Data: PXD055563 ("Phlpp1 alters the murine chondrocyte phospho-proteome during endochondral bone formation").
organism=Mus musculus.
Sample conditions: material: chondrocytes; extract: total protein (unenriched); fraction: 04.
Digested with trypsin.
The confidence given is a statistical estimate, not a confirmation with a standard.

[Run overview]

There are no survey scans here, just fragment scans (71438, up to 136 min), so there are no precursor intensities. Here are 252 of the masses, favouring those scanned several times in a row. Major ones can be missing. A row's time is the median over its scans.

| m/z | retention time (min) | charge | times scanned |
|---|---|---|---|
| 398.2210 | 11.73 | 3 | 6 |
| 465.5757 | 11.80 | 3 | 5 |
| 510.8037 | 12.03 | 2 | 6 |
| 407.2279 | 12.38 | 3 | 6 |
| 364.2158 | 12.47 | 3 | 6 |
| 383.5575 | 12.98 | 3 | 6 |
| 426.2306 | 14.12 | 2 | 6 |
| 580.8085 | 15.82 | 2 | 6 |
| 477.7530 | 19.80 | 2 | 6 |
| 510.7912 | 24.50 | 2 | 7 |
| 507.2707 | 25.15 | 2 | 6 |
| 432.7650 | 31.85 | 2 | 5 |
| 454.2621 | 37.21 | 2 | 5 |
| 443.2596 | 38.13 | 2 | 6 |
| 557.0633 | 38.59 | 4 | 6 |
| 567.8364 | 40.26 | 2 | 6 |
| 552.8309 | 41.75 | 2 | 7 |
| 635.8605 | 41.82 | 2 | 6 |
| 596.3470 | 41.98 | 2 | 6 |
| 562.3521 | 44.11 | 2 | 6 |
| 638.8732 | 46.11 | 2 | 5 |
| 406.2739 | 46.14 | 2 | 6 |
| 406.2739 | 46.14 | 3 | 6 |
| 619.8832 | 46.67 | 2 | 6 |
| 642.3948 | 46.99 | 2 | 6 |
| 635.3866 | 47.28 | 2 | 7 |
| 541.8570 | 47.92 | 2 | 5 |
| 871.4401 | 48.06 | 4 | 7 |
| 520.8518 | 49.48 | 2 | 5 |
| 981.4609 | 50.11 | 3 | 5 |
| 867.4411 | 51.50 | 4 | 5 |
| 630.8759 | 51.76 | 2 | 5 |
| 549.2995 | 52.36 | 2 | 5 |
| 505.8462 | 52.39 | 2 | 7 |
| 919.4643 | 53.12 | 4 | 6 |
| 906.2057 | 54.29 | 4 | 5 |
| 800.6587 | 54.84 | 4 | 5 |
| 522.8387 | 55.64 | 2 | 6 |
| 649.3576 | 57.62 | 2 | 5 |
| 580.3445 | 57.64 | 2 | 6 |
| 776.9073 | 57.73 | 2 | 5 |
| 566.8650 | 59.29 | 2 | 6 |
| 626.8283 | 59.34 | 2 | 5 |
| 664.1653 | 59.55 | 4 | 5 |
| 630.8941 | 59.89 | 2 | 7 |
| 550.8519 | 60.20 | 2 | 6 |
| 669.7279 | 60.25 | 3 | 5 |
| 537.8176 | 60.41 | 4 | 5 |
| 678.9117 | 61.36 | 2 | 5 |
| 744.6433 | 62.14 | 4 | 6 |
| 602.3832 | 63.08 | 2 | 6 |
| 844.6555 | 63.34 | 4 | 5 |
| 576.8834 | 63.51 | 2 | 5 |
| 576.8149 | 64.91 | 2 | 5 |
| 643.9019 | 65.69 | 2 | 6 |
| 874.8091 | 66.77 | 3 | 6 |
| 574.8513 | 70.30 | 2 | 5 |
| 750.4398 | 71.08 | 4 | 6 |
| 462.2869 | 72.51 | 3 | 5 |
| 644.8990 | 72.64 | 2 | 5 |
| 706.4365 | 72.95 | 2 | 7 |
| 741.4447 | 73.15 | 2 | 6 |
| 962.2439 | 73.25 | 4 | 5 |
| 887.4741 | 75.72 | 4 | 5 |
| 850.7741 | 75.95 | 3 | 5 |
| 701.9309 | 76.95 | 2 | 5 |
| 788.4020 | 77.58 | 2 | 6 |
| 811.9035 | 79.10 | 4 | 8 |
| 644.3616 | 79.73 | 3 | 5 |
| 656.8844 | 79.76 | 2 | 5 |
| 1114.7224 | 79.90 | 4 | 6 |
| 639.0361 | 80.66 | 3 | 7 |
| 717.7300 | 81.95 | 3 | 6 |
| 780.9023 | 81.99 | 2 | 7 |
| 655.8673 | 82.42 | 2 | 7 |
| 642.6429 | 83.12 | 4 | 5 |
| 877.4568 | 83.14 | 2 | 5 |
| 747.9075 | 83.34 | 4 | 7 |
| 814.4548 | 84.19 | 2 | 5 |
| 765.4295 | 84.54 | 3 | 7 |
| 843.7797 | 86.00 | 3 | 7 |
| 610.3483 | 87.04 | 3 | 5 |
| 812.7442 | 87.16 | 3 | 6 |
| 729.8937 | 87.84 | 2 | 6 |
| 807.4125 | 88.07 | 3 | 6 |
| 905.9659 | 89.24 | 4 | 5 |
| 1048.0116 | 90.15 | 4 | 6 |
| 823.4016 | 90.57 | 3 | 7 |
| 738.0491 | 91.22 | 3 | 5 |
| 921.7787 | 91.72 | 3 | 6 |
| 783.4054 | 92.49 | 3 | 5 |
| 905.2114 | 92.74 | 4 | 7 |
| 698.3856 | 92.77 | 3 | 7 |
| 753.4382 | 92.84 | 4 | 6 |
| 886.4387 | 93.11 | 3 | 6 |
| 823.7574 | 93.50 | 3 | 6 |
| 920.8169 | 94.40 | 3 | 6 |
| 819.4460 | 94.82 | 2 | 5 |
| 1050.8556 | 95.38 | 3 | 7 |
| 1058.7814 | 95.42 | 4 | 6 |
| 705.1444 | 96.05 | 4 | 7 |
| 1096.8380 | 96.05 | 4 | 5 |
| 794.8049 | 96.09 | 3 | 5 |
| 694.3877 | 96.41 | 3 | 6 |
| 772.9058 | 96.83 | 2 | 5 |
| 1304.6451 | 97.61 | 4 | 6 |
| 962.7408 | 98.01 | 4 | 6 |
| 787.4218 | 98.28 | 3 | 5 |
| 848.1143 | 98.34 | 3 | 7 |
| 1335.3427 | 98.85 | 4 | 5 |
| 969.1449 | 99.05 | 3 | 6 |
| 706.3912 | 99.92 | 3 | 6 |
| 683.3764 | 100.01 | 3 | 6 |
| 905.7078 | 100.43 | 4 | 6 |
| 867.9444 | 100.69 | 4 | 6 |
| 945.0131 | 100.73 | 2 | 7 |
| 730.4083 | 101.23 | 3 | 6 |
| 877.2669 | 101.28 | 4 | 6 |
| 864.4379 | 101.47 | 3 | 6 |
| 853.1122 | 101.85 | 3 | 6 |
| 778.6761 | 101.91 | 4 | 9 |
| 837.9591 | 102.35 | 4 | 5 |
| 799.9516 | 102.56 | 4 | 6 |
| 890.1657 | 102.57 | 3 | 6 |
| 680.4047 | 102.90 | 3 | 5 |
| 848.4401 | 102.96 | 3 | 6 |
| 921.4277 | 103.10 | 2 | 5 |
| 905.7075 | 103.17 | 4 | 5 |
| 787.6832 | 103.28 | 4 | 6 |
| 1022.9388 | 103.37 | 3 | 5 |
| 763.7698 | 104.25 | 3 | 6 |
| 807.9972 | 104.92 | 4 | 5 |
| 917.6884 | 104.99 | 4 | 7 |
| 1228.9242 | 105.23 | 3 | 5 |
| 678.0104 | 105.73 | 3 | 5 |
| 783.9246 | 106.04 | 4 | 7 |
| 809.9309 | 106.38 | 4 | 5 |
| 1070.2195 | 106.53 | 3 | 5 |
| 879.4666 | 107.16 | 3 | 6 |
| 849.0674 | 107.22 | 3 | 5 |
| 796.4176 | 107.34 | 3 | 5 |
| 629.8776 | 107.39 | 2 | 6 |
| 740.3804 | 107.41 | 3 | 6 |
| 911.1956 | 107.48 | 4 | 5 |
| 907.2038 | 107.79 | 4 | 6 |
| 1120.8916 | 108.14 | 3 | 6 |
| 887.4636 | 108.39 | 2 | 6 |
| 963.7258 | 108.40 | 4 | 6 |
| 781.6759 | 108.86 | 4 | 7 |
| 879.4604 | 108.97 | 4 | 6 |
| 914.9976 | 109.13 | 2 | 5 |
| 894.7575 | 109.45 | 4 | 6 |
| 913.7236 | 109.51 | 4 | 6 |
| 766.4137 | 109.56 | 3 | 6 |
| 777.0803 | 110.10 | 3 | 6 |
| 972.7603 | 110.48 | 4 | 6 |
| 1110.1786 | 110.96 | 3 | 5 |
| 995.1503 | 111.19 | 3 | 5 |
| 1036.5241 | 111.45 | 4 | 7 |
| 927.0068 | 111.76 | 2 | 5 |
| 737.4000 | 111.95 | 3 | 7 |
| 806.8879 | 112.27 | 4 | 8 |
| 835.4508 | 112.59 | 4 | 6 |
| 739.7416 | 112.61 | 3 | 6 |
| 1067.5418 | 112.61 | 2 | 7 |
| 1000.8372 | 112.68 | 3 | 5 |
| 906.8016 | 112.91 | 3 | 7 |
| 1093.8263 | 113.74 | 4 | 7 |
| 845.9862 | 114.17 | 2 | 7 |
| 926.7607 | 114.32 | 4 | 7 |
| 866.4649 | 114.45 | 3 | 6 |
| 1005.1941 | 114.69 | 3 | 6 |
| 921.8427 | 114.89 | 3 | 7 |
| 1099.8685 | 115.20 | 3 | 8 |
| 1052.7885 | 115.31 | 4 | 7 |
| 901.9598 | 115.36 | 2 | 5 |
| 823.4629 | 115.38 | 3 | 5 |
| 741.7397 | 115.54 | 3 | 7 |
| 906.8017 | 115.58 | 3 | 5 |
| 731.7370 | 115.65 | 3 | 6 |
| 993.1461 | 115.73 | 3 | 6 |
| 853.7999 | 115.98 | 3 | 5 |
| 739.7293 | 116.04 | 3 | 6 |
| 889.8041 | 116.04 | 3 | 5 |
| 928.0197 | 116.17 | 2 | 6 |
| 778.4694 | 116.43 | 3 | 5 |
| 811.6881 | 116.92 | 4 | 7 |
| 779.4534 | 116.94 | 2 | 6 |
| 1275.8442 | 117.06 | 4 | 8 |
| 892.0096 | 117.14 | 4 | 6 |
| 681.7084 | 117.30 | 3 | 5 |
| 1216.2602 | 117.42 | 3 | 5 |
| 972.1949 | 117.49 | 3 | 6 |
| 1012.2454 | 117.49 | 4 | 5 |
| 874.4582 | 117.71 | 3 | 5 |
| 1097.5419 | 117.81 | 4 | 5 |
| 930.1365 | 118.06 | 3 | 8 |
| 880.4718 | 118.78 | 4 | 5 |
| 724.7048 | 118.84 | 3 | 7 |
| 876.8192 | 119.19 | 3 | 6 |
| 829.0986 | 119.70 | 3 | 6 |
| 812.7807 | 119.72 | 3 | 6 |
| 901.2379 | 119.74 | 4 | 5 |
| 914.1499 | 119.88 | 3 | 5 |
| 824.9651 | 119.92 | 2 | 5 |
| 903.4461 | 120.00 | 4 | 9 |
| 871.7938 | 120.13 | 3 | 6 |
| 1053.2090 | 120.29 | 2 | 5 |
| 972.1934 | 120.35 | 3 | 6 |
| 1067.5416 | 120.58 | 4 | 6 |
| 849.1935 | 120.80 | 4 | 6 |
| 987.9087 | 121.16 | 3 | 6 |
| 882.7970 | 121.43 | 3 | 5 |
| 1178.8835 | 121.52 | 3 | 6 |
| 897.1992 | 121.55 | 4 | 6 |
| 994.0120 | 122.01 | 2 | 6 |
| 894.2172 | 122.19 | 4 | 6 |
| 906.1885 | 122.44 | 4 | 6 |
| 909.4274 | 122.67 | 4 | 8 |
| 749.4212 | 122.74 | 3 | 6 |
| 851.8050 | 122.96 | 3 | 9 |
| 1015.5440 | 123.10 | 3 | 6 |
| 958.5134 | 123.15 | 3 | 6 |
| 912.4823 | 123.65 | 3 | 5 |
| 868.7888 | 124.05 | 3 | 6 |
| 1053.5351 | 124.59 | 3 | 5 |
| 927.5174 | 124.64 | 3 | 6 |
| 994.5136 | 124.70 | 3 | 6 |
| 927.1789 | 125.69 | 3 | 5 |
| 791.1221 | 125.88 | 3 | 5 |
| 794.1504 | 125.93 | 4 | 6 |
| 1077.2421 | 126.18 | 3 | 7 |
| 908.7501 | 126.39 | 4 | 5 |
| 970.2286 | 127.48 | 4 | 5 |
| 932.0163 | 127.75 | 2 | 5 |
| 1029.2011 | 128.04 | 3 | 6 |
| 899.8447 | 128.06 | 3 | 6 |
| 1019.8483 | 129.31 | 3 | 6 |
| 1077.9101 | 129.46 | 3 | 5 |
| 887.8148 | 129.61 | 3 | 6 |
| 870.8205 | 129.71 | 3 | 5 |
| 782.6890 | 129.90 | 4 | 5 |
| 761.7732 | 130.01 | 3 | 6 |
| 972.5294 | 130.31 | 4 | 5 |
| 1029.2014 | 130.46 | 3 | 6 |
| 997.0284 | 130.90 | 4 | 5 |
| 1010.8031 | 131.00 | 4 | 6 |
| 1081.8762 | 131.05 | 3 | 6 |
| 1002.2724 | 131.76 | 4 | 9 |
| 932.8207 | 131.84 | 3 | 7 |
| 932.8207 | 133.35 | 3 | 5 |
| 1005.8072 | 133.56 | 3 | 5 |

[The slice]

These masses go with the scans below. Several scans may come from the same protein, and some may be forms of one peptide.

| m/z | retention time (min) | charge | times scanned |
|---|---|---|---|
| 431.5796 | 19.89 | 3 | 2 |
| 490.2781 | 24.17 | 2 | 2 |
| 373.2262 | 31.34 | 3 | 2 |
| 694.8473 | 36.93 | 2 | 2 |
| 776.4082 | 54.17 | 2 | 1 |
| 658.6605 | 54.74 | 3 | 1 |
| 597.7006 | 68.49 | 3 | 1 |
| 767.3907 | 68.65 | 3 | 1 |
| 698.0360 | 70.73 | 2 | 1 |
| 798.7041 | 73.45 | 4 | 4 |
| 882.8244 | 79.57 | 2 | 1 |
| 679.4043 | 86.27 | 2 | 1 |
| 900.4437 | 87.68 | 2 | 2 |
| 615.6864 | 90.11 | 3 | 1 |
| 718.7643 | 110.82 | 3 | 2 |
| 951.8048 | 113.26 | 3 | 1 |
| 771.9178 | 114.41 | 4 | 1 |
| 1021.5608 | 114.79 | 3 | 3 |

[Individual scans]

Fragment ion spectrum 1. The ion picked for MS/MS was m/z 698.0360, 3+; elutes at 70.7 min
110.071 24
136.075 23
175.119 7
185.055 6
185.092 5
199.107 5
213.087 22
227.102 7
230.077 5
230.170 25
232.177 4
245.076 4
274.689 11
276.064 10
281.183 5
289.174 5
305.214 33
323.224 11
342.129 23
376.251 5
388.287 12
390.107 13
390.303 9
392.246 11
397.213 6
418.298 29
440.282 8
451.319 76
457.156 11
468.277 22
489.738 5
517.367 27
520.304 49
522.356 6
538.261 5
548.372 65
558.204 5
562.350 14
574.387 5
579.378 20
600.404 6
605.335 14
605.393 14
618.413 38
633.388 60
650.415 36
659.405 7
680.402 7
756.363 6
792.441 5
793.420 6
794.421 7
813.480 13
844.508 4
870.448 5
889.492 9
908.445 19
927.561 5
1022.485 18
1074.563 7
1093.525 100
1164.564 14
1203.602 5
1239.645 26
Marked peaks: [(451.319, "y1"), (548.372, "y2"), (274.689, "y2++"), (792.441, "y4"), (889.492, "y5"), (418.298, "b1"), (517.367, "b2"), (618.413, "b3"), (844.508, "b5"), (1074.563, "b7"), (1203.602, "b8"), (659.405, "y3-H2O"), (600.404, "b3-H2O"), (390.303, "a1"), (342.129, "int(PED)"), (457.156, "int(PEDD)"), (305.214, "cleaved tag")]
Candidates, best first:
#1 (+304.21)-LVTPEDDEPDEPK(+304.21) | 99%
From: Protein VAC14 homolog (Vac14, Q80WQ2)
Further peaks fit a co-eluting peptide: (+304.21)-SQIC(+57.02)DNAALYAQK(+304.21) (3+), giving b2 520.304, y2 579.378, b3 633.388, y3 650.415, b4 793.420, y4 813.480, b5 908.445, b6 1022.485, b7 1093.525, b8 1164.564

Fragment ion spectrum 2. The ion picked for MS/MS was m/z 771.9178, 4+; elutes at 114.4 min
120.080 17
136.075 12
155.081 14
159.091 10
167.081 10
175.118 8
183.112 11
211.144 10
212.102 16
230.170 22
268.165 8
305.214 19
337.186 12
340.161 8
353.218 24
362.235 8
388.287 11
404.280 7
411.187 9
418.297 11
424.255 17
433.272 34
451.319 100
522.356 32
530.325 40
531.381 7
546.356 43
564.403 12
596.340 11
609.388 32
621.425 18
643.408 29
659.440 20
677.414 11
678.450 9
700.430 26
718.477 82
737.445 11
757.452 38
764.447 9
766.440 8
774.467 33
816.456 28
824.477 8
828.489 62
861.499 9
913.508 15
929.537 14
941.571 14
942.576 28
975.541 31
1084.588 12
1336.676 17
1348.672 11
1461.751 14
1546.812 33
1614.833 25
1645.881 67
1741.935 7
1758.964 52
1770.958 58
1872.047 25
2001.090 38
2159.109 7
Marked peaks: none made
Candidates, best first: no confident match

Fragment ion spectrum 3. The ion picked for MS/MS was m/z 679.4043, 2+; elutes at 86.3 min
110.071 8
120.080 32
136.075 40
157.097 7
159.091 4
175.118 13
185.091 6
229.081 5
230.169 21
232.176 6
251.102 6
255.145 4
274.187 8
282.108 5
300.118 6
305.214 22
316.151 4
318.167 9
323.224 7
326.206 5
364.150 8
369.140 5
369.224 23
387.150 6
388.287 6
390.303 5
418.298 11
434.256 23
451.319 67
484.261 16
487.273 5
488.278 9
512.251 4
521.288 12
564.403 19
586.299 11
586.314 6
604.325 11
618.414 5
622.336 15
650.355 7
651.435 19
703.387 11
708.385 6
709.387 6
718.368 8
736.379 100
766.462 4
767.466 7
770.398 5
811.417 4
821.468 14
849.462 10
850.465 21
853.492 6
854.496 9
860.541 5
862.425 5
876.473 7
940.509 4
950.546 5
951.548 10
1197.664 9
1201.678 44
Marked peaks: [(175.118, "y1"), (369.224, "y3"), (940.509, "y8"), (418.298, "b1"), (618.414, "b3"), (860.541, "b5"), (255.145, "y2-NH3"), (390.303, "a1"), (305.214, "cleaved tag")]
Candidates, best first:
#1 (+304.21)-ISILEEPPR | 90%
From: SPATS2-like protein (Spats2l, Q91WJ7)
Further peaks fit a co-eluting peptide: (+304.21)-ESTNIFSPSDSLK(+304.21) (3+), giving y1 451.319, b2 521.288, y2 564.403, b3 622.336, y3 651.435, b4 736.379, y4 766.462, b5 849.462, y5 853.492, y6 950.546

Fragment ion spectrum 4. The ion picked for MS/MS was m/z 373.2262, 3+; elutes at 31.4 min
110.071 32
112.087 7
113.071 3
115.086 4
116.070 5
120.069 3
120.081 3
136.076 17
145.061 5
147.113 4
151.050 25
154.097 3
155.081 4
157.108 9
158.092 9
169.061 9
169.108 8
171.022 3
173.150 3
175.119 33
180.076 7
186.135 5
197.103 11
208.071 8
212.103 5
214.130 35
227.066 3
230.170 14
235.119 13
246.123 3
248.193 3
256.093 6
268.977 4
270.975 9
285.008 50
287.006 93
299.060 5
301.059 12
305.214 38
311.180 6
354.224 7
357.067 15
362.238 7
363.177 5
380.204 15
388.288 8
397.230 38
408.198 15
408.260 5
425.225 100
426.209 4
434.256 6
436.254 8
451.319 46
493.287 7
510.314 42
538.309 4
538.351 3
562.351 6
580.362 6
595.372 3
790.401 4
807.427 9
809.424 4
Marked peaks: [(451.319, "y1"), (580.362, "y2"), (214.130, "b2"), (311.180, "b3"), (425.225, "b4"), (538.309, "b5"), (562.351, "y2-H2O"), (197.103, "b2-NH3"), (408.198, "b4-NH3"), (186.135, "a2"), (397.230, "a4"), (510.314, "a5"), (112.087, "immonium R-NH3"), (305.214, "cleaved tag")]
Candidates, best first:
#1 RGPNIEK(+304.21) | 98%
From: SPATS2-like protein (Spats2l, Q91WJ7)

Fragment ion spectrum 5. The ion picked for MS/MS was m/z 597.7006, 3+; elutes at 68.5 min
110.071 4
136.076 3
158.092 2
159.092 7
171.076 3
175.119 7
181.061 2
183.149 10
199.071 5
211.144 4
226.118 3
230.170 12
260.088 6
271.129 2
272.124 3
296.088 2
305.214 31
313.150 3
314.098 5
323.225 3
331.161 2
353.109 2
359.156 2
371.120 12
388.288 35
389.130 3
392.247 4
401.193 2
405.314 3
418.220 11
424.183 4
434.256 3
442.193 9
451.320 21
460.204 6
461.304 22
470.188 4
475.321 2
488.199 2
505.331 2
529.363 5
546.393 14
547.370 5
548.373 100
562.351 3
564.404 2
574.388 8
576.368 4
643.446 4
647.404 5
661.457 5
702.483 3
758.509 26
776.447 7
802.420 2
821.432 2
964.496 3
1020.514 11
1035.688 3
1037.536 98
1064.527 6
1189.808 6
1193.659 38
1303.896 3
Marked peaks: [(451.320, "y1"), (548.373, "y2"), (661.457, "y3"), (758.509, "y4"), (1303.896, "y6"), (389.130, "b4"), (488.199, "b5"), (643.446, "y3-H2O"), (199.071, "b2-H2O"), (314.098, "b3-H2O"), (371.120, "b4-H2O"), (470.188, "b5-H2O"), (460.204, "a5"), (260.088, "int(SDG)"), (272.124, "int(DGV)"), (359.156, "int(SDGV)"), (702.483, "int(GVLK(+304.21))"), (305.214, "cleaved tag")]
Candidates, best first:
#1 ESDGVLK(+304.21)PLPK(+304.21) | 99%
From: Alanine--tRNA ligase, cytoplasmic (Aars1, Q8BGQ7)

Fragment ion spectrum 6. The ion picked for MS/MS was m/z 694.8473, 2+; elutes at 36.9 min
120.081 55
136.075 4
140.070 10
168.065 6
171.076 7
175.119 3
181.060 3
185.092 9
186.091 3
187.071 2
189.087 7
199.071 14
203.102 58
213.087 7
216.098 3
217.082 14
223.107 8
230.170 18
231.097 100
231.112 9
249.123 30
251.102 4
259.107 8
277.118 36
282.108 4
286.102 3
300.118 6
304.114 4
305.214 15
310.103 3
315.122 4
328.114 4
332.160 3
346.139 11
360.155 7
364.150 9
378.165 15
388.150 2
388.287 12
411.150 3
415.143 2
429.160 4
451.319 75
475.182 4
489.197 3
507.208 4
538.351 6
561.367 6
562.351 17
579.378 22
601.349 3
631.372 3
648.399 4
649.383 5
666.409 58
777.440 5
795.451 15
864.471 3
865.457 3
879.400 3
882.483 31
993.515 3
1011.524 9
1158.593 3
Marked peaks: [(451.319, "y1"), (579.378, "y2"), (666.409, "y3"), (795.451, "y4"), (882.483, "y5"), (1011.524, "y6"), (1158.593, "y7"), (231.097, "b2"), (378.165, "b3"), (507.208, "b4"), (561.367, "y2-H2O"), (562.351, "y2-NH3"), (648.399, "y3-H2O"), (649.383, "y3-NH3"), (777.440, "y4-H2O"), (864.471, "y5-H2O"), (865.457, "y5-NH3"), (993.515, "y6-H2O"), (213.087, "b2-H2O"), (360.155, "b3-H2O"), (489.197, "b4-H2O"), (203.102, "a2"), (189.087, "int(ES-CO)"), (199.071, "int(ES-H2O)"), (216.098, "int(SQ)"), (217.082, "int(ES)"), (249.123, "int(EF-CO)"), (259.107, "int(EF-H2O)"), (277.118, "int(EF)"), (286.102, "int(SES-H2O)"), (304.114, "int(SES)"), (346.139, "int(FES-H2O)"), (364.150, "int(FES)"), (120.081, "immonium F"), (305.214, "cleaved tag")]
Candidates, best first:
#1 TEFESESQK(+304.21) | 99%
From: Melanoma inhibitory activity protein 2 (Mia2, Q91ZV0)

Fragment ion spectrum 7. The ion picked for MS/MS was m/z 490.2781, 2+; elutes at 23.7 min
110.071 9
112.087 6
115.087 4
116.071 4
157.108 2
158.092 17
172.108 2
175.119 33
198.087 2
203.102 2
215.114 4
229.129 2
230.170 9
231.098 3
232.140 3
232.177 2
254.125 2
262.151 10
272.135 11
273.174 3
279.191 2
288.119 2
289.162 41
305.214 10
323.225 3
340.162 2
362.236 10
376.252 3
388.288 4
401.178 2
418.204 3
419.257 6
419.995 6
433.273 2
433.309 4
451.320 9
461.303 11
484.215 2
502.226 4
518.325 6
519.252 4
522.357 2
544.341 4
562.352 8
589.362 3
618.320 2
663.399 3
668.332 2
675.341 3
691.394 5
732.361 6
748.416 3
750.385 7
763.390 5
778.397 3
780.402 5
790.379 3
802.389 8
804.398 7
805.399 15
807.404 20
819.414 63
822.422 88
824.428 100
Marked peaks: [(175.119, "y1"), (232.140, "y2"), (289.162, "y3"), (418.204, "y4"), (519.252, "y5"), (618.320, "y6"), (362.236, "b1"), (461.303, "b2"), (562.352, "b3"), (691.394, "b4"), (748.416, "b5"), (157.108, "y1-H2O"), (158.092, "y1-NH3"), (215.114, "y2-NH3"), (272.135, "y3-NH3"), (401.178, "y4-NH3"), (502.226, "y5-NH3"), (544.341, "b3-H2O"), (433.309, "a2"), (663.399, "a4"), (288.119, "int(TEG)"), (112.087, "immonium R-NH3"), (305.214, "cleaved tag")]
Candidates, best first:
#1 (+304.21)-GVTEGGR | 99%
From: SPATS2-like protein (Spats2l, Q91WJ7)

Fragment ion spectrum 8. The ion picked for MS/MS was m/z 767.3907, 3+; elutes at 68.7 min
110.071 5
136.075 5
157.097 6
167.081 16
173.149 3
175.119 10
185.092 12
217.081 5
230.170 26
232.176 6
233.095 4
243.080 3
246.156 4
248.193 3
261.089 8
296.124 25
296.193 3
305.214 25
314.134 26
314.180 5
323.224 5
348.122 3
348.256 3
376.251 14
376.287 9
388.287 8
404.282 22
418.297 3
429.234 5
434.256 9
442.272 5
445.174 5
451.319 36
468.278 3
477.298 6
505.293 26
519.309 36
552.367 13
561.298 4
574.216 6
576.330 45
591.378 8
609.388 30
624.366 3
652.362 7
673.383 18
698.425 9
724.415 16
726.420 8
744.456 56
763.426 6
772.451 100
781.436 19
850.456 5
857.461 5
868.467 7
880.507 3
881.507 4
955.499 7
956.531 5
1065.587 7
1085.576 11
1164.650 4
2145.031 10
Marked peaks: [(451.319, "y1"), (552.367, "y2"), (609.388, "y3"), (724.415, "y4"), (781.436, "y5"), (868.467, "y6"), (955.499, "y7"), (404.282, "b1"), (519.309, "b2"), (576.330, "b3"), (673.383, "b4"), (772.451, "b5"), (956.531, "b7"), (1085.576, "b8"), (591.378, "y3-H2O"), (296.193, "y3-H2O++"), (763.426, "y5-H2O"), (850.456, "y6-H2O"), (376.287, "a1"), (744.456, "a5"), (157.097, "int(PS-CO)"), (167.081, "int(PS-H2O)"), (185.092, "int(PS)"), (217.081, "int(SE)"), (233.095, "int(EM-CO)"), (243.080, "int(EM-H2O)"), (261.089, "int(EM)"), (296.124, "int(PSE-H2O)"), (314.134, "int(PSE)"), (348.122, "int(SEM)"), (445.174, "int(PSEM)"), (574.216, "int(PSEME)"), (305.214, "cleaved tag")]
Candidates, best first:
#1 (+304.21)-VDGPVPSEMESSGN(+0.98)GTK(+304.21) | 99%
From: Melanoma inhibitory activity protein 2 (Mia2, Q91ZV0)

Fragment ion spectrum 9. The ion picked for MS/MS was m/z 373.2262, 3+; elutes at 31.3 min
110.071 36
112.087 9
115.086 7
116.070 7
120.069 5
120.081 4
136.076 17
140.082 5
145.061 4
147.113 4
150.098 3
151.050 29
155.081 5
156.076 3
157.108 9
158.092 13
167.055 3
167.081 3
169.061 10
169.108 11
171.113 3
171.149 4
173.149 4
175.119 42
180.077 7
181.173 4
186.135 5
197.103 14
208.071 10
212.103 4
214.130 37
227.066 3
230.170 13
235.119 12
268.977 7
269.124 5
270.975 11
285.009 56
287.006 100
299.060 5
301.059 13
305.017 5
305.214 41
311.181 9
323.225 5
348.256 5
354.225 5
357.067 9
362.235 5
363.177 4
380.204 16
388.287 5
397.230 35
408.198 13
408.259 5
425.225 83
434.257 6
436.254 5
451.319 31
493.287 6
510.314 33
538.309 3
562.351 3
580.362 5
Same precursor as scan 4 and at about the same time. Recurring here: that scan's b2, b3, b4, b5, y1 and y2.
Marked peaks: [(451.319, "y1"), (580.362, "y2"), (214.130, "b2"), (311.181, "b3"), (425.225, "b4"), (538.309, "b5"), (562.351, "y2-H2O"), (197.103, "b2-NH3"), (408.198, "b4-NH3"), (186.135, "a2"), (397.230, "a4"), (510.314, "a5"), (269.124, "int(GPN)"), (112.087, "immonium R-NH3"), (305.214, "cleaved tag")]
Candidates, best first:
#1 RGPNIEK(+304.21) | 98%
From: SPATS2-like protein (Spats2l, Q91WJ7)

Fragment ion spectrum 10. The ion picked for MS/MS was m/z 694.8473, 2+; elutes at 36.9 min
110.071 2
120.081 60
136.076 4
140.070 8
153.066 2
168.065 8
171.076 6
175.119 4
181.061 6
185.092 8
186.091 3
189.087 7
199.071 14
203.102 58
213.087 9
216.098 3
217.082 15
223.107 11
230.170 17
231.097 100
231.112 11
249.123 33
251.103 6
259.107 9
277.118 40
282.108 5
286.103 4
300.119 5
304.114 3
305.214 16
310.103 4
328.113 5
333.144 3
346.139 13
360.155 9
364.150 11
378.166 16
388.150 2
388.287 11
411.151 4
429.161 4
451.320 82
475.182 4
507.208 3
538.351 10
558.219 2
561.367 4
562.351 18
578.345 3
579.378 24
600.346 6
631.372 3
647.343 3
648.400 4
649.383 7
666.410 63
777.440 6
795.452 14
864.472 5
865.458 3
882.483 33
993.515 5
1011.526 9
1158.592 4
The same precursor as scan 6 and at about the same time. Recurring here: scan 6's b4, y1, y2, y3, y4, y5, y6 and y7.
Marked peaks: [(451.320, "y1"), (579.378, "y2"), (666.410, "y3"), (795.452, "y4"), (882.483, "y5"), (1011.526, "y6"), (1158.592, "y7"), (231.097, "b2"), (378.166, "b3"), (507.208, "b4"), (561.367, "y2-H2O"), (562.351, "y2-NH3"), (648.400, "y3-H2O"), (649.383, "y3-NH3"), (777.440, "y4-H2O"), (864.472, "y5-H2O"), (865.458, "y5-NH3"), (993.515, "y6-H2O"), (213.087, "b2-H2O"), (360.155, "b3-H2O"), (203.102, "a2"), (189.087, "int(ES-CO)"), (199.071, "int(ES-H2O)"), (216.098, "int(SQ)"), (217.082, "int(ES)"), (249.123, "int(EF-CO)"), (259.107, "int(EF-H2O)"), (277.118, "int(EF)"), (286.103, "int(SES-H2O)"), (304.114, "int(SES)"), (346.139, "int(FES-H2O)"), (364.150, "int(FES)"), (120.081, "immonium F"), (305.214, "cleaved tag")]
Candidates, best first:
#1 TEFESESQK(+304.21) | 99%
From: Melanoma inhibitory activity protein 2 (Mia2, Q91ZV0)

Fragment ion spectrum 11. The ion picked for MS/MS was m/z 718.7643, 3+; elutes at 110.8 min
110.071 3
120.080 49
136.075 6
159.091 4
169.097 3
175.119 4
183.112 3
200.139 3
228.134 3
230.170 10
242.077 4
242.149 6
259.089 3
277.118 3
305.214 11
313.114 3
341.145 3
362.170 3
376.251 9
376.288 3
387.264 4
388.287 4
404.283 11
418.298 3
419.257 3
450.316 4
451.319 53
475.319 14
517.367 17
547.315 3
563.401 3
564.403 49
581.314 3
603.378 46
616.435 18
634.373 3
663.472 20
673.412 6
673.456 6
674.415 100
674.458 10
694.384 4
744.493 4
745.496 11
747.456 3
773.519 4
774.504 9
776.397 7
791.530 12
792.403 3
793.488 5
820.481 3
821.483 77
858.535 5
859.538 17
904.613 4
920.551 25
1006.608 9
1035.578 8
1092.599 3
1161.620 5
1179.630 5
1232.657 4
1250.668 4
Marked peaks: [(451.319, "y1"), (564.403, "y2"), (663.472, "y3"), (791.530, "y4"), (904.613, "y5"), (376.251, "b1"), (475.319, "b2"), (603.378, "b3"), (674.415, "b4"), (821.483, "b5"), (920.551, "b6"), (1035.578, "b7"), (1092.599, "b8"), (1179.630, "b9"), (1250.668, "b10"), (773.519, "y4-H2O"), (774.504, "y4-NH3"), (1161.620, "b9-H2O"), (1232.657, "b10-H2O"), (793.488, "a5"), (200.139, "int(VQ-CO)"), (228.134, "int(VQ)"), (242.149, "int(IQ)"), (362.170, "int(FVD)"), (120.080, "immonium F"), (305.214, "cleaved tag")]
Candidates, best first:
#1 (+304.21)-AVQAFVDGSAIQVLK(+304.21) | 99%
From: SPATS2-like protein (Spats2l, Q91WJ7)

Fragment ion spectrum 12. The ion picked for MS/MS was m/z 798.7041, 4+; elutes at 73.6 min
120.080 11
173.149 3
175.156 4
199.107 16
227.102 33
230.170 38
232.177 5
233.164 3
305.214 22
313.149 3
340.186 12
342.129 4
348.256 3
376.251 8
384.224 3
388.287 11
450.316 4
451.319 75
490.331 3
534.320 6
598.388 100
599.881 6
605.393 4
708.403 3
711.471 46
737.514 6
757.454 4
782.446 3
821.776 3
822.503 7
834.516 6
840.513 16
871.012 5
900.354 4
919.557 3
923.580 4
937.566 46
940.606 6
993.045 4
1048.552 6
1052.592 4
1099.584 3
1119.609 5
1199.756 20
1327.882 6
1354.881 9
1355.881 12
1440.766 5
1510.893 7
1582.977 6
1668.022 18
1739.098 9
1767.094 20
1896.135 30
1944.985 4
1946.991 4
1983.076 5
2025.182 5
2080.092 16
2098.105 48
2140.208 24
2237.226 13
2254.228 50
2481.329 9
Marked peaks: [(451.319, "y1"), (598.388, "y2"), (711.471, "y3"), (840.513, "y4"), (937.566, "y5"), (1052.592, "y6"), (737.514, "b1"), (923.580, "b3"), (1355.881, "b4"), (1668.022, "b7"), (834.516, "b7++"), (1767.094, "b8"), (1896.135, "b9"), (2025.182, "b10"), (2140.208, "b11"), (2481.329, "b14"), (822.503, "y4-H2O"), (919.557, "y5-H2O"), (2237.226, "b12-H2O"), (1119.609, "b12-NH3++"), (1327.882, "a4"), (1739.098, "a8"), (199.107, "int(PT)"), (227.102, "int(PE)"), (313.149, "int(PTN)"), (340.186, "int(PEL)"), (342.129, "int(DPE)"), (490.331, "int(GK(+304.21))"), (120.080, "immonium F"), (305.214, "cleaved tag")]
Candidates, best first:
#1 (+304.21)-K(+304.21)EGK(+304.21)PTNVEEDDPELFK(+304.21) | 99%
From: DnaJ homolog subfamily C member 8 (Dnajc8, Q6NZB0)

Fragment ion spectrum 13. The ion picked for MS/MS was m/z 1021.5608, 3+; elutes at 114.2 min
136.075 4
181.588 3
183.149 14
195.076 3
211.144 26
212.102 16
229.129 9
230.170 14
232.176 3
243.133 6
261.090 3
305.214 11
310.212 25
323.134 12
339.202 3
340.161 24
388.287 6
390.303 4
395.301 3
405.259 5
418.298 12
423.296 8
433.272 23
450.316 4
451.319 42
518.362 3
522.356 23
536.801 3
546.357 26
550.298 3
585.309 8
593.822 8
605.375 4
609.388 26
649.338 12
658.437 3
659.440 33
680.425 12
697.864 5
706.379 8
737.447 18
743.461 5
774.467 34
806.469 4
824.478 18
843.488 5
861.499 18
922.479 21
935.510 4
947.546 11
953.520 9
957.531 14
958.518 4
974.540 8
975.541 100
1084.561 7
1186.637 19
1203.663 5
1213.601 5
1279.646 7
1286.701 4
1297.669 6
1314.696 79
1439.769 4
Marked peaks: [(451.319, "y1"), (522.356, "y2"), (609.388, "y3"), (680.425, "y4"), (737.447, "y5"), (824.478, "y6"), (953.520, "y7"), (1084.561, "y8"), (1213.601, "y9"), (1439.769, "y11"), (433.272, "b1"), (546.357, "b2"), (659.440, "b3"), (774.467, "b4"), (861.499, "b5"), (975.541, "b6"), (1186.637, "b8"), (1314.696, "b9"), (806.469, "y6-H2O"), (935.510, "y7-H2O"), (843.488, "b5-H2O"), (957.531, "b6-H2O"), (958.518, "b6-NH3"), (1297.669, "b9-NH3"), (518.362, "a2"), (947.546, "a6"), (1286.701, "a9"), (183.149, "int(PL-CO)"), (211.144, "int(PL)"), (212.102, "int(NP)"), (243.133, "int(LE)"), (261.090, "int(EM)"), (310.212, "int(PLV)"), (339.202, "int(QPL)"), (340.161, "int(PNQ)"), (423.296, "int(PLVI)"), (550.298, "int(PNQPL)"), (305.214, "cleaved tag")]
Candidates, best first:
#1 (+304.21)-QLIDSNPNQPLVILEMESGASAK(+304.21) | 99%
From: Alanine--tRNA ligase, cytoplasmic (Aars1, Q8BGQ7)

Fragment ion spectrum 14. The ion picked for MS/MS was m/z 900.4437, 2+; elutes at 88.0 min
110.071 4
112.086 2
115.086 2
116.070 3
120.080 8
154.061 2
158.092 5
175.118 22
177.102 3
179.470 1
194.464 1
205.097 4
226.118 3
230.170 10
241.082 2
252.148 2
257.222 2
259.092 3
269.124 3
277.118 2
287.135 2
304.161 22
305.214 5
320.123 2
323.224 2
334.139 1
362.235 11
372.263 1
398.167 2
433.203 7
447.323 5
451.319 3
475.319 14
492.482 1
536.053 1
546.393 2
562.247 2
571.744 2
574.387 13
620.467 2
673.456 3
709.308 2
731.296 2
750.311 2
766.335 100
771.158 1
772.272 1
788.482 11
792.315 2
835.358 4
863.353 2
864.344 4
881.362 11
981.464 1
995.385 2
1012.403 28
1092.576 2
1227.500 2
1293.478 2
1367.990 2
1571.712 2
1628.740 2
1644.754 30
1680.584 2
Marked peaks: [(175.118, "y1"), (304.161, "y2"), (433.203, "y3"), (562.247, "y4"), (709.308, "y5"), (766.335, "y6"), (881.362, "y7"), (1012.403, "y8"), (362.235, "b1"), (475.319, "b2"), (574.387, "b3"), (673.456, "b4"), (788.482, "b5"), (158.092, "y1-NH3"), (287.135, "y2-NH3"), (863.353, "y7-H2O"), (864.344, "y7-NH3"), (995.385, "y8-NH3"), (447.323, "a2"), (546.393, "a3"), (177.102, "int(GF-CO)"), (205.097, "int(GF)"), (241.082, "int(EE-H2O)"), (259.092, "int(EE)"), (277.118, "int(FE)"), (320.123, "int(N(+0.98)GF)"), (334.139, "int(GFE)"), (112.086, "immonium R-NH3"), (120.080, "immonium F"), (305.214, "cleaved tag")]
Candidates, best first:
#1 (+304.21)-GLVVDMN(+0.98)GFEEER | 90%
From: Alanine--tRNA ligase, cytoplasmic (Aars1, Q8BGQ7)

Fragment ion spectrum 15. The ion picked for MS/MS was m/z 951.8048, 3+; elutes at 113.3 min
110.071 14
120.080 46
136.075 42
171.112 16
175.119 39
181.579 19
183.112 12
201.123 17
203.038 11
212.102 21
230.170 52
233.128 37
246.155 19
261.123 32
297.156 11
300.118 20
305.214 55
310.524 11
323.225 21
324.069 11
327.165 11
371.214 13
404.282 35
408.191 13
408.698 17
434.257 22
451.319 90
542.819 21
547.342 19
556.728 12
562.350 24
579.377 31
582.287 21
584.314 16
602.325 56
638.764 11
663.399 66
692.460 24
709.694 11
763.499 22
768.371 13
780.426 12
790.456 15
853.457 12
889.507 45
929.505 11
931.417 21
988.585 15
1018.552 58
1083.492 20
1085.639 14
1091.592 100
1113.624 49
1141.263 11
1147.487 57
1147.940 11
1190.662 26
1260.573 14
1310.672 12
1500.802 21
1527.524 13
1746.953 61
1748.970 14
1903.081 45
Marked peaks: [(451.319, "y1"), (579.377, "y2"), (692.460, "y3"), (763.499, "y4"), (931.417, "b5"), (1147.487, "b7"), (1260.573, "b8"), (562.350, "y2-NH3"), (1083.492, "b7-CH4SO"), (408.191, "int(LFM(+15.99))"), (120.080, "immonium F"), (136.075, "immonium Y"), (305.214, "cleaved tag")]
Candidates, best first:
#1 (+304.21)-M(+15.99)SNYDTDLFM(+15.99)PYFEAIQK(+304.21) | 90%
From: Alanine--tRNA ligase, cytoplasmic (Aars1, Q8BGQ7)

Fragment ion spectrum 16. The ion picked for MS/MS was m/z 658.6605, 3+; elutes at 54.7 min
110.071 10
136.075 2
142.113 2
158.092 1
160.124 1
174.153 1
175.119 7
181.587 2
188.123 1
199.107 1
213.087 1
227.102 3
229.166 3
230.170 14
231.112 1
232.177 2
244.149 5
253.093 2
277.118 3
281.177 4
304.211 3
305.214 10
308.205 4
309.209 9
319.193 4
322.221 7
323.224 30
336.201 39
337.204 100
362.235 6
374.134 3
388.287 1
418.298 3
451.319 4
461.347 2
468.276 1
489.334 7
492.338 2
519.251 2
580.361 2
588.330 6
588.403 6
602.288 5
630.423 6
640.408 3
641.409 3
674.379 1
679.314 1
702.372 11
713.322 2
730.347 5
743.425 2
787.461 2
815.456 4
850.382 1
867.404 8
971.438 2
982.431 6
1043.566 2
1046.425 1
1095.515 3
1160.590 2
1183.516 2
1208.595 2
Marked peaks: [(175.119, "y1"), (519.251, "y4"), (1046.425, "y8"), (362.235, "b1"), (588.330, "b3"), (702.372, "b4"), (815.456, "b5"), (1043.566, "b7"), (158.092, "y1-NH3"), (602.288, "y5-CH4SO"), (730.347, "y6-CH4SO"), (867.404, "y7-CH4SO"), (982.431, "y8-CH4SO"), (1095.515, "y9-CH4SO"), (1208.595, "y10-CH4SO"), (674.379, "a4"), (787.461, "a5"), (110.071, "immonium H"), (305.214, "cleaved tag")]
Candidates, best first:
#1 (+304.21)-GPENLLDHQM(+15.99)NTER | 90%
From: Melanoma inhibitory activity protein 2 (Mia2, Q91ZV0)

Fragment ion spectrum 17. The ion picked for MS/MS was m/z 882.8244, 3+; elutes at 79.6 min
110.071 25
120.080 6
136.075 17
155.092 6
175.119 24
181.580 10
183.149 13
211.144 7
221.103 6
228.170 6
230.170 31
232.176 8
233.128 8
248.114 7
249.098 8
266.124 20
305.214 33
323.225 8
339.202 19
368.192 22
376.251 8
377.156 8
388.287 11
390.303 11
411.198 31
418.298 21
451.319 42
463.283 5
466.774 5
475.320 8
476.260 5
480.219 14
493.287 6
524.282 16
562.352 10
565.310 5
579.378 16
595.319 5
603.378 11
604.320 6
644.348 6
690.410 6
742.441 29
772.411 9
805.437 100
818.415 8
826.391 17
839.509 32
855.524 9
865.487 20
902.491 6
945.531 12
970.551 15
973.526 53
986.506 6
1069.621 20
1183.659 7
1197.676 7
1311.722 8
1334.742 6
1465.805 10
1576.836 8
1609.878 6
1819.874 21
Marked peaks: none made
Candidates, best first: no confident match
Part of the spectrum fits: (+304.21)-LGQSDPAPLQHQVDIYQK(+304.21) (3+), giving y1 451.319, b2 475.320, y2 579.378, b3 603.378, b4 690.410, y3 742.441, b5 805.437, y4 855.524, b6 902.491, y5 970.551, b7 973.526, y6 1069.621, b9 1183.659, y7 1197.676, b10 1311.722, y8 1334.742, b12 1576.836

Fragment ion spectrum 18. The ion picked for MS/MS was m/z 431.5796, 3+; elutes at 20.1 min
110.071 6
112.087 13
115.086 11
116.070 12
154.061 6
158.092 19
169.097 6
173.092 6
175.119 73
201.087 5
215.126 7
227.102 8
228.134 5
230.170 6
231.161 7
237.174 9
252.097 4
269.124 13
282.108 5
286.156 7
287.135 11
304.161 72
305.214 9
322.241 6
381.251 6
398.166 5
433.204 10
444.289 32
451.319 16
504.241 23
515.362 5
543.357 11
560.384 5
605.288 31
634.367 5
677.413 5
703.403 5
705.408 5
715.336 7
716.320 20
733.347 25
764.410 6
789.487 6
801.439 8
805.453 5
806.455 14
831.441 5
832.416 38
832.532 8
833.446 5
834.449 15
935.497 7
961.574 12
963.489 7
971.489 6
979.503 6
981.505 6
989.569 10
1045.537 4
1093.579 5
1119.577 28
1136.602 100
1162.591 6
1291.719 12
Marked peaks: [(175.119, "y1"), (304.161, "y2"), (433.204, "y3"), (504.241, "y4"), (605.288, "y5"), (733.347, "y6"), (832.416, "y7"), (231.161, "b1++"), (560.384, "b2"), (789.487, "b4"), (989.569, "b6"), (158.092, "y1-NH3"), (287.135, "y2-NH3"), (715.336, "y6-H2O"), (716.320, "y6-NH3"), (543.357, "b2-NH3"), (961.574, "a6"), (173.092, "int(TA)"), (201.087, "int(AE)"), (228.134, "int(VQ)"), (112.087, "immonium R-NH3"), (305.214, "cleaved tag")]
Candidates, best first:
#1 (+304.21)-RVQTAEER | 99%
From: Alpha-ketoglutarate-dependent dioxygenase FTO (Fto, Q8BGW1)

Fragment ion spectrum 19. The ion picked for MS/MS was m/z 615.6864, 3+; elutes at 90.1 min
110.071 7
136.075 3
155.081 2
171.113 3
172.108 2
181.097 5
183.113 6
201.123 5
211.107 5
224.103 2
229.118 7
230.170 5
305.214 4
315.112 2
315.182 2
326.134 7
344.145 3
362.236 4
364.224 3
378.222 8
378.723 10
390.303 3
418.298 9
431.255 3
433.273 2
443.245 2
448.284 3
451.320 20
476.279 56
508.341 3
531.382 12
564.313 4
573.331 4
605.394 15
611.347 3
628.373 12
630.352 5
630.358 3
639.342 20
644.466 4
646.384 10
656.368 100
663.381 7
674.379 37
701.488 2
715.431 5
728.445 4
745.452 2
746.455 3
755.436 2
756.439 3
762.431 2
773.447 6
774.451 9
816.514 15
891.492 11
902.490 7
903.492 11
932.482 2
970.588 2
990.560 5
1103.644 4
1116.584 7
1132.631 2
Marked peaks: [(451.320, "y1"), (715.431, "y3"), (932.482, "y5"), (418.298, "b1"), (531.382, "b2"), (644.466, "b3"), (701.488, "b4"), (816.514, "b5"), (970.588, "b7"), (390.303, "a1"), (136.075, "immonium Y"), (305.214, "cleaved tag")]
Candidates, best first:
#1 (+304.21)-ILIGDPGC(+57.02)TYK(+304.21) | 90%
From: Alpha-ketoglutarate-dependent dioxygenase FTO (Fto, Q8BGW1)
Further peaks fit a co-eluting peptide: (+304.21)-QMVIDVLHPGK(+304.21) (3+), giving y2 508.341, b2 564.313, y3 605.394, b3 663.381, b5 891.492, b6 990.560, b7 1103.644

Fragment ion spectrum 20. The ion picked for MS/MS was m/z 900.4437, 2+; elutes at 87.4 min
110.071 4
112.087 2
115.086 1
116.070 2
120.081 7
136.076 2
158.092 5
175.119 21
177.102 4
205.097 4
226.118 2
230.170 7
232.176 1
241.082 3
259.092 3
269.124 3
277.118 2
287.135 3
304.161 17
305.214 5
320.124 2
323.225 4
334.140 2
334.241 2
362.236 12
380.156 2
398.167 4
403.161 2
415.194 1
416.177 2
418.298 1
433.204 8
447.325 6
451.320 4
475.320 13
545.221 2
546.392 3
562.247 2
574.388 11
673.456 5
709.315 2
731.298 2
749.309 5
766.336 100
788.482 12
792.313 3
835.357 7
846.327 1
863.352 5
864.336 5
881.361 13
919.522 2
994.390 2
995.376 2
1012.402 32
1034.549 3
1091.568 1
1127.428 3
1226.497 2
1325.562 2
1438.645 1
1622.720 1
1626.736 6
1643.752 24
The same precursor as scan 14. Shared peaks include scan 14's y1, y2, y3, y4, y5, y6, y7 and y8.
Marked peaks: [(175.119, "y1"), (304.161, "y2"), (433.204, "y3"), (562.247, "y4"), (709.315, "y5"), (766.336, "y6"), (881.361, "y7"), (1012.402, "y8"), (1127.428, "y9"), (1226.497, "y10"), (1325.562, "y11"), (1438.645, "y12"), (362.236, "b1"), (475.320, "b2"), (574.388, "b3"), (673.456, "b4"), (788.482, "b5"), (919.522, "b6"), (1034.549, "b7"), (1091.568, "b8"), (158.092, "y1-NH3"), (287.135, "y2-NH3"), (415.194, "y3-H2O"), (416.177, "y3-NH3"), (545.221, "y4-NH3"), (749.309, "y6-NH3"), (863.352, "y7-H2O"), (864.336, "y7-NH3"), (994.390, "y8-H2O"), (995.376, "y8-NH3"), (334.241, "a1"), (447.325, "a2"), (546.392, "a3"), (177.102, "int(GF-CO)"), (205.097, "int(GF)"), (241.082, "int(EE-H2O)"), (259.092, "int(EE)"), (277.118, "int(FE)"), (320.124, "int(N(+0.98)GF)"), (334.140, "int(GFE)"), (112.087, "immonium R-NH3"), (120.081, "immonium F"), (305.214, "cleaved tag")]
Candidates, best first:
#1 (+304.21)-GLVVDMN(+0.98)GFEEER | 99%
From: Alanine--tRNA ligase, cytoplasmic (Aars1, Q8BGQ7)

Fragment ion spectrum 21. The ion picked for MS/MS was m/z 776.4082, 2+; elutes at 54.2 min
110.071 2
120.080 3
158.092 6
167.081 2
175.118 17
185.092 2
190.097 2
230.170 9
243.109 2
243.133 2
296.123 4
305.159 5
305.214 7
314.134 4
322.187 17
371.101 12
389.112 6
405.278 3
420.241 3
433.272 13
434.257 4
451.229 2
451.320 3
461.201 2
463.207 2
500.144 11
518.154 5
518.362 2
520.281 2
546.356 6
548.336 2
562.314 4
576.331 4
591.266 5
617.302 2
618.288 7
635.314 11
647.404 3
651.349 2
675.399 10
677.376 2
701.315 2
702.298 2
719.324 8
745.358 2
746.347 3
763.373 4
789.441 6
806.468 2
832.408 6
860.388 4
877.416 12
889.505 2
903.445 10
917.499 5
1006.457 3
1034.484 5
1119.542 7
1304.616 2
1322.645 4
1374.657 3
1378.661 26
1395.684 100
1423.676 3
Marked peaks: [(175.118, "y1"), (322.187, "y2"), (451.229, "y3"), (635.314, "y5"), (763.373, "y6"), (877.416, "y7"), (1006.457, "y8"), (1119.542, "y9"), (433.272, "b1"), (546.356, "b2"), (675.399, "b3"), (789.441, "b4"), (917.499, "b5"), (158.092, "y1-NH3"), (305.159, "y2-NH3"), (617.302, "y5-H2O"), (618.288, "y5-NH3"), (745.358, "y6-H2O"), (746.347, "y6-NH3"), (860.388, "y7-NH3"), (405.278, "a1"), (518.362, "a2"), (647.404, "a3"), (889.505, "a5"), (296.123, "int(PSE-H2O)"), (314.134, "int(PSE)"), (461.201, "int(PSEF)"), (120.080, "immonium F"), (305.214, "cleaved tag")]
Candidates, best first:
#1 (+304.21)-QLENQPSEFR | 99%
From: mRNA export factor (Rae1, Q8C570)

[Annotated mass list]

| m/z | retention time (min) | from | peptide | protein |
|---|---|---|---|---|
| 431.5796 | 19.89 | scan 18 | (+304.21)-RVQTAEER | Fto |
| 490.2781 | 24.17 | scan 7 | (+304.21)-GVTEGGR | Spats2l |
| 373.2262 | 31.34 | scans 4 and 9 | RGPNIEK(+304.21) | Spats2l |
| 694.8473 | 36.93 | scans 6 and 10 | TEFESESQK(+304.21) | Mia2 |
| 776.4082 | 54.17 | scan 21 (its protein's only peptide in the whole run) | (+304.21)-QLENQPSEFR | Rae1 (rests on one peptide) |
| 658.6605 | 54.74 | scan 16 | (+304.21)-GPENLLDHQM(+15.99)NTER | Mia2 |
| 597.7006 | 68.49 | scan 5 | ESDGVLK(+304.21)PLPK(+304.21) | Aars1 |
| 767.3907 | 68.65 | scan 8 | (+304.21)-VDGPVPSEMESSGN(+0.98)GTK(+304.21) | Mia2 |
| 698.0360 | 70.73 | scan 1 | (+304.21)-LVTPEDDEPDEPK(+304.21) | Vac14 |
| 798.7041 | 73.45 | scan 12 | (+304.21)-K(+304.21)EGK(+304.21)PTNVEEDDPELFK(+304.21) | Dnajc8 |
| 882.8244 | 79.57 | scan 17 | not assigned | - |
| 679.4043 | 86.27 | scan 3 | (+304.21)-ISILEEPPR | Spats2l |
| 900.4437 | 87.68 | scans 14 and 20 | (+304.21)-GLVVDMN(+0.98)GFEEER | Aars1 |
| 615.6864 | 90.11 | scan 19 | (+304.21)-ILIGDPGC(+57.02)TYK(+304.21) | Fto |
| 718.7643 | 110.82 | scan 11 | (+304.21)-AVQAFVDGSAIQVLK(+304.21) | Spats2l |
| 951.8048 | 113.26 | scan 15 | (+304.21)-M(+15.99)SNYDTDLFM(+15.99)PYFEAIQK(+304.21) | Aars1 |
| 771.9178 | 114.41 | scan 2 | not assigned | - |
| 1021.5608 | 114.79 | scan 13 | (+304.21)-QLIDSNPNQPLVILEMESGASAK(+304.21) | Aars1 |

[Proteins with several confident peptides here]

- Scans 3, 4, 7, 9 and 11: 4 peptides of SPATS2-like protein (Spats2l, Q91WJ7). These scans cover residues 43-57, 134-142, 146-152 and 217-223 of its 558 residues.
- Scans 5, 13, 14, 15 and 20: 4 peptides of Alanine--tRNA ligase, cytoplasmic (Aars1, Q8BGQ7). These scans cover residues 225-235, 255-272, 433-445 and 847-869 of its 968 residues.
- Scans 6, 8, 10 and 16: 3 peptides of Melanoma inhibitory activity protein 2 (Mia2, Q91ZV0). These scans cover residues 964-972, 1156-1169 and 1244-1260 of its 1396 residues.
- Scans 18 and 19: 2 peptides of Alpha-ketoglutarate-dependent dioxygenase FTO (Fto, Q8BGW1). These scans cover residues 3-10 and 97-107 of its 502 residues.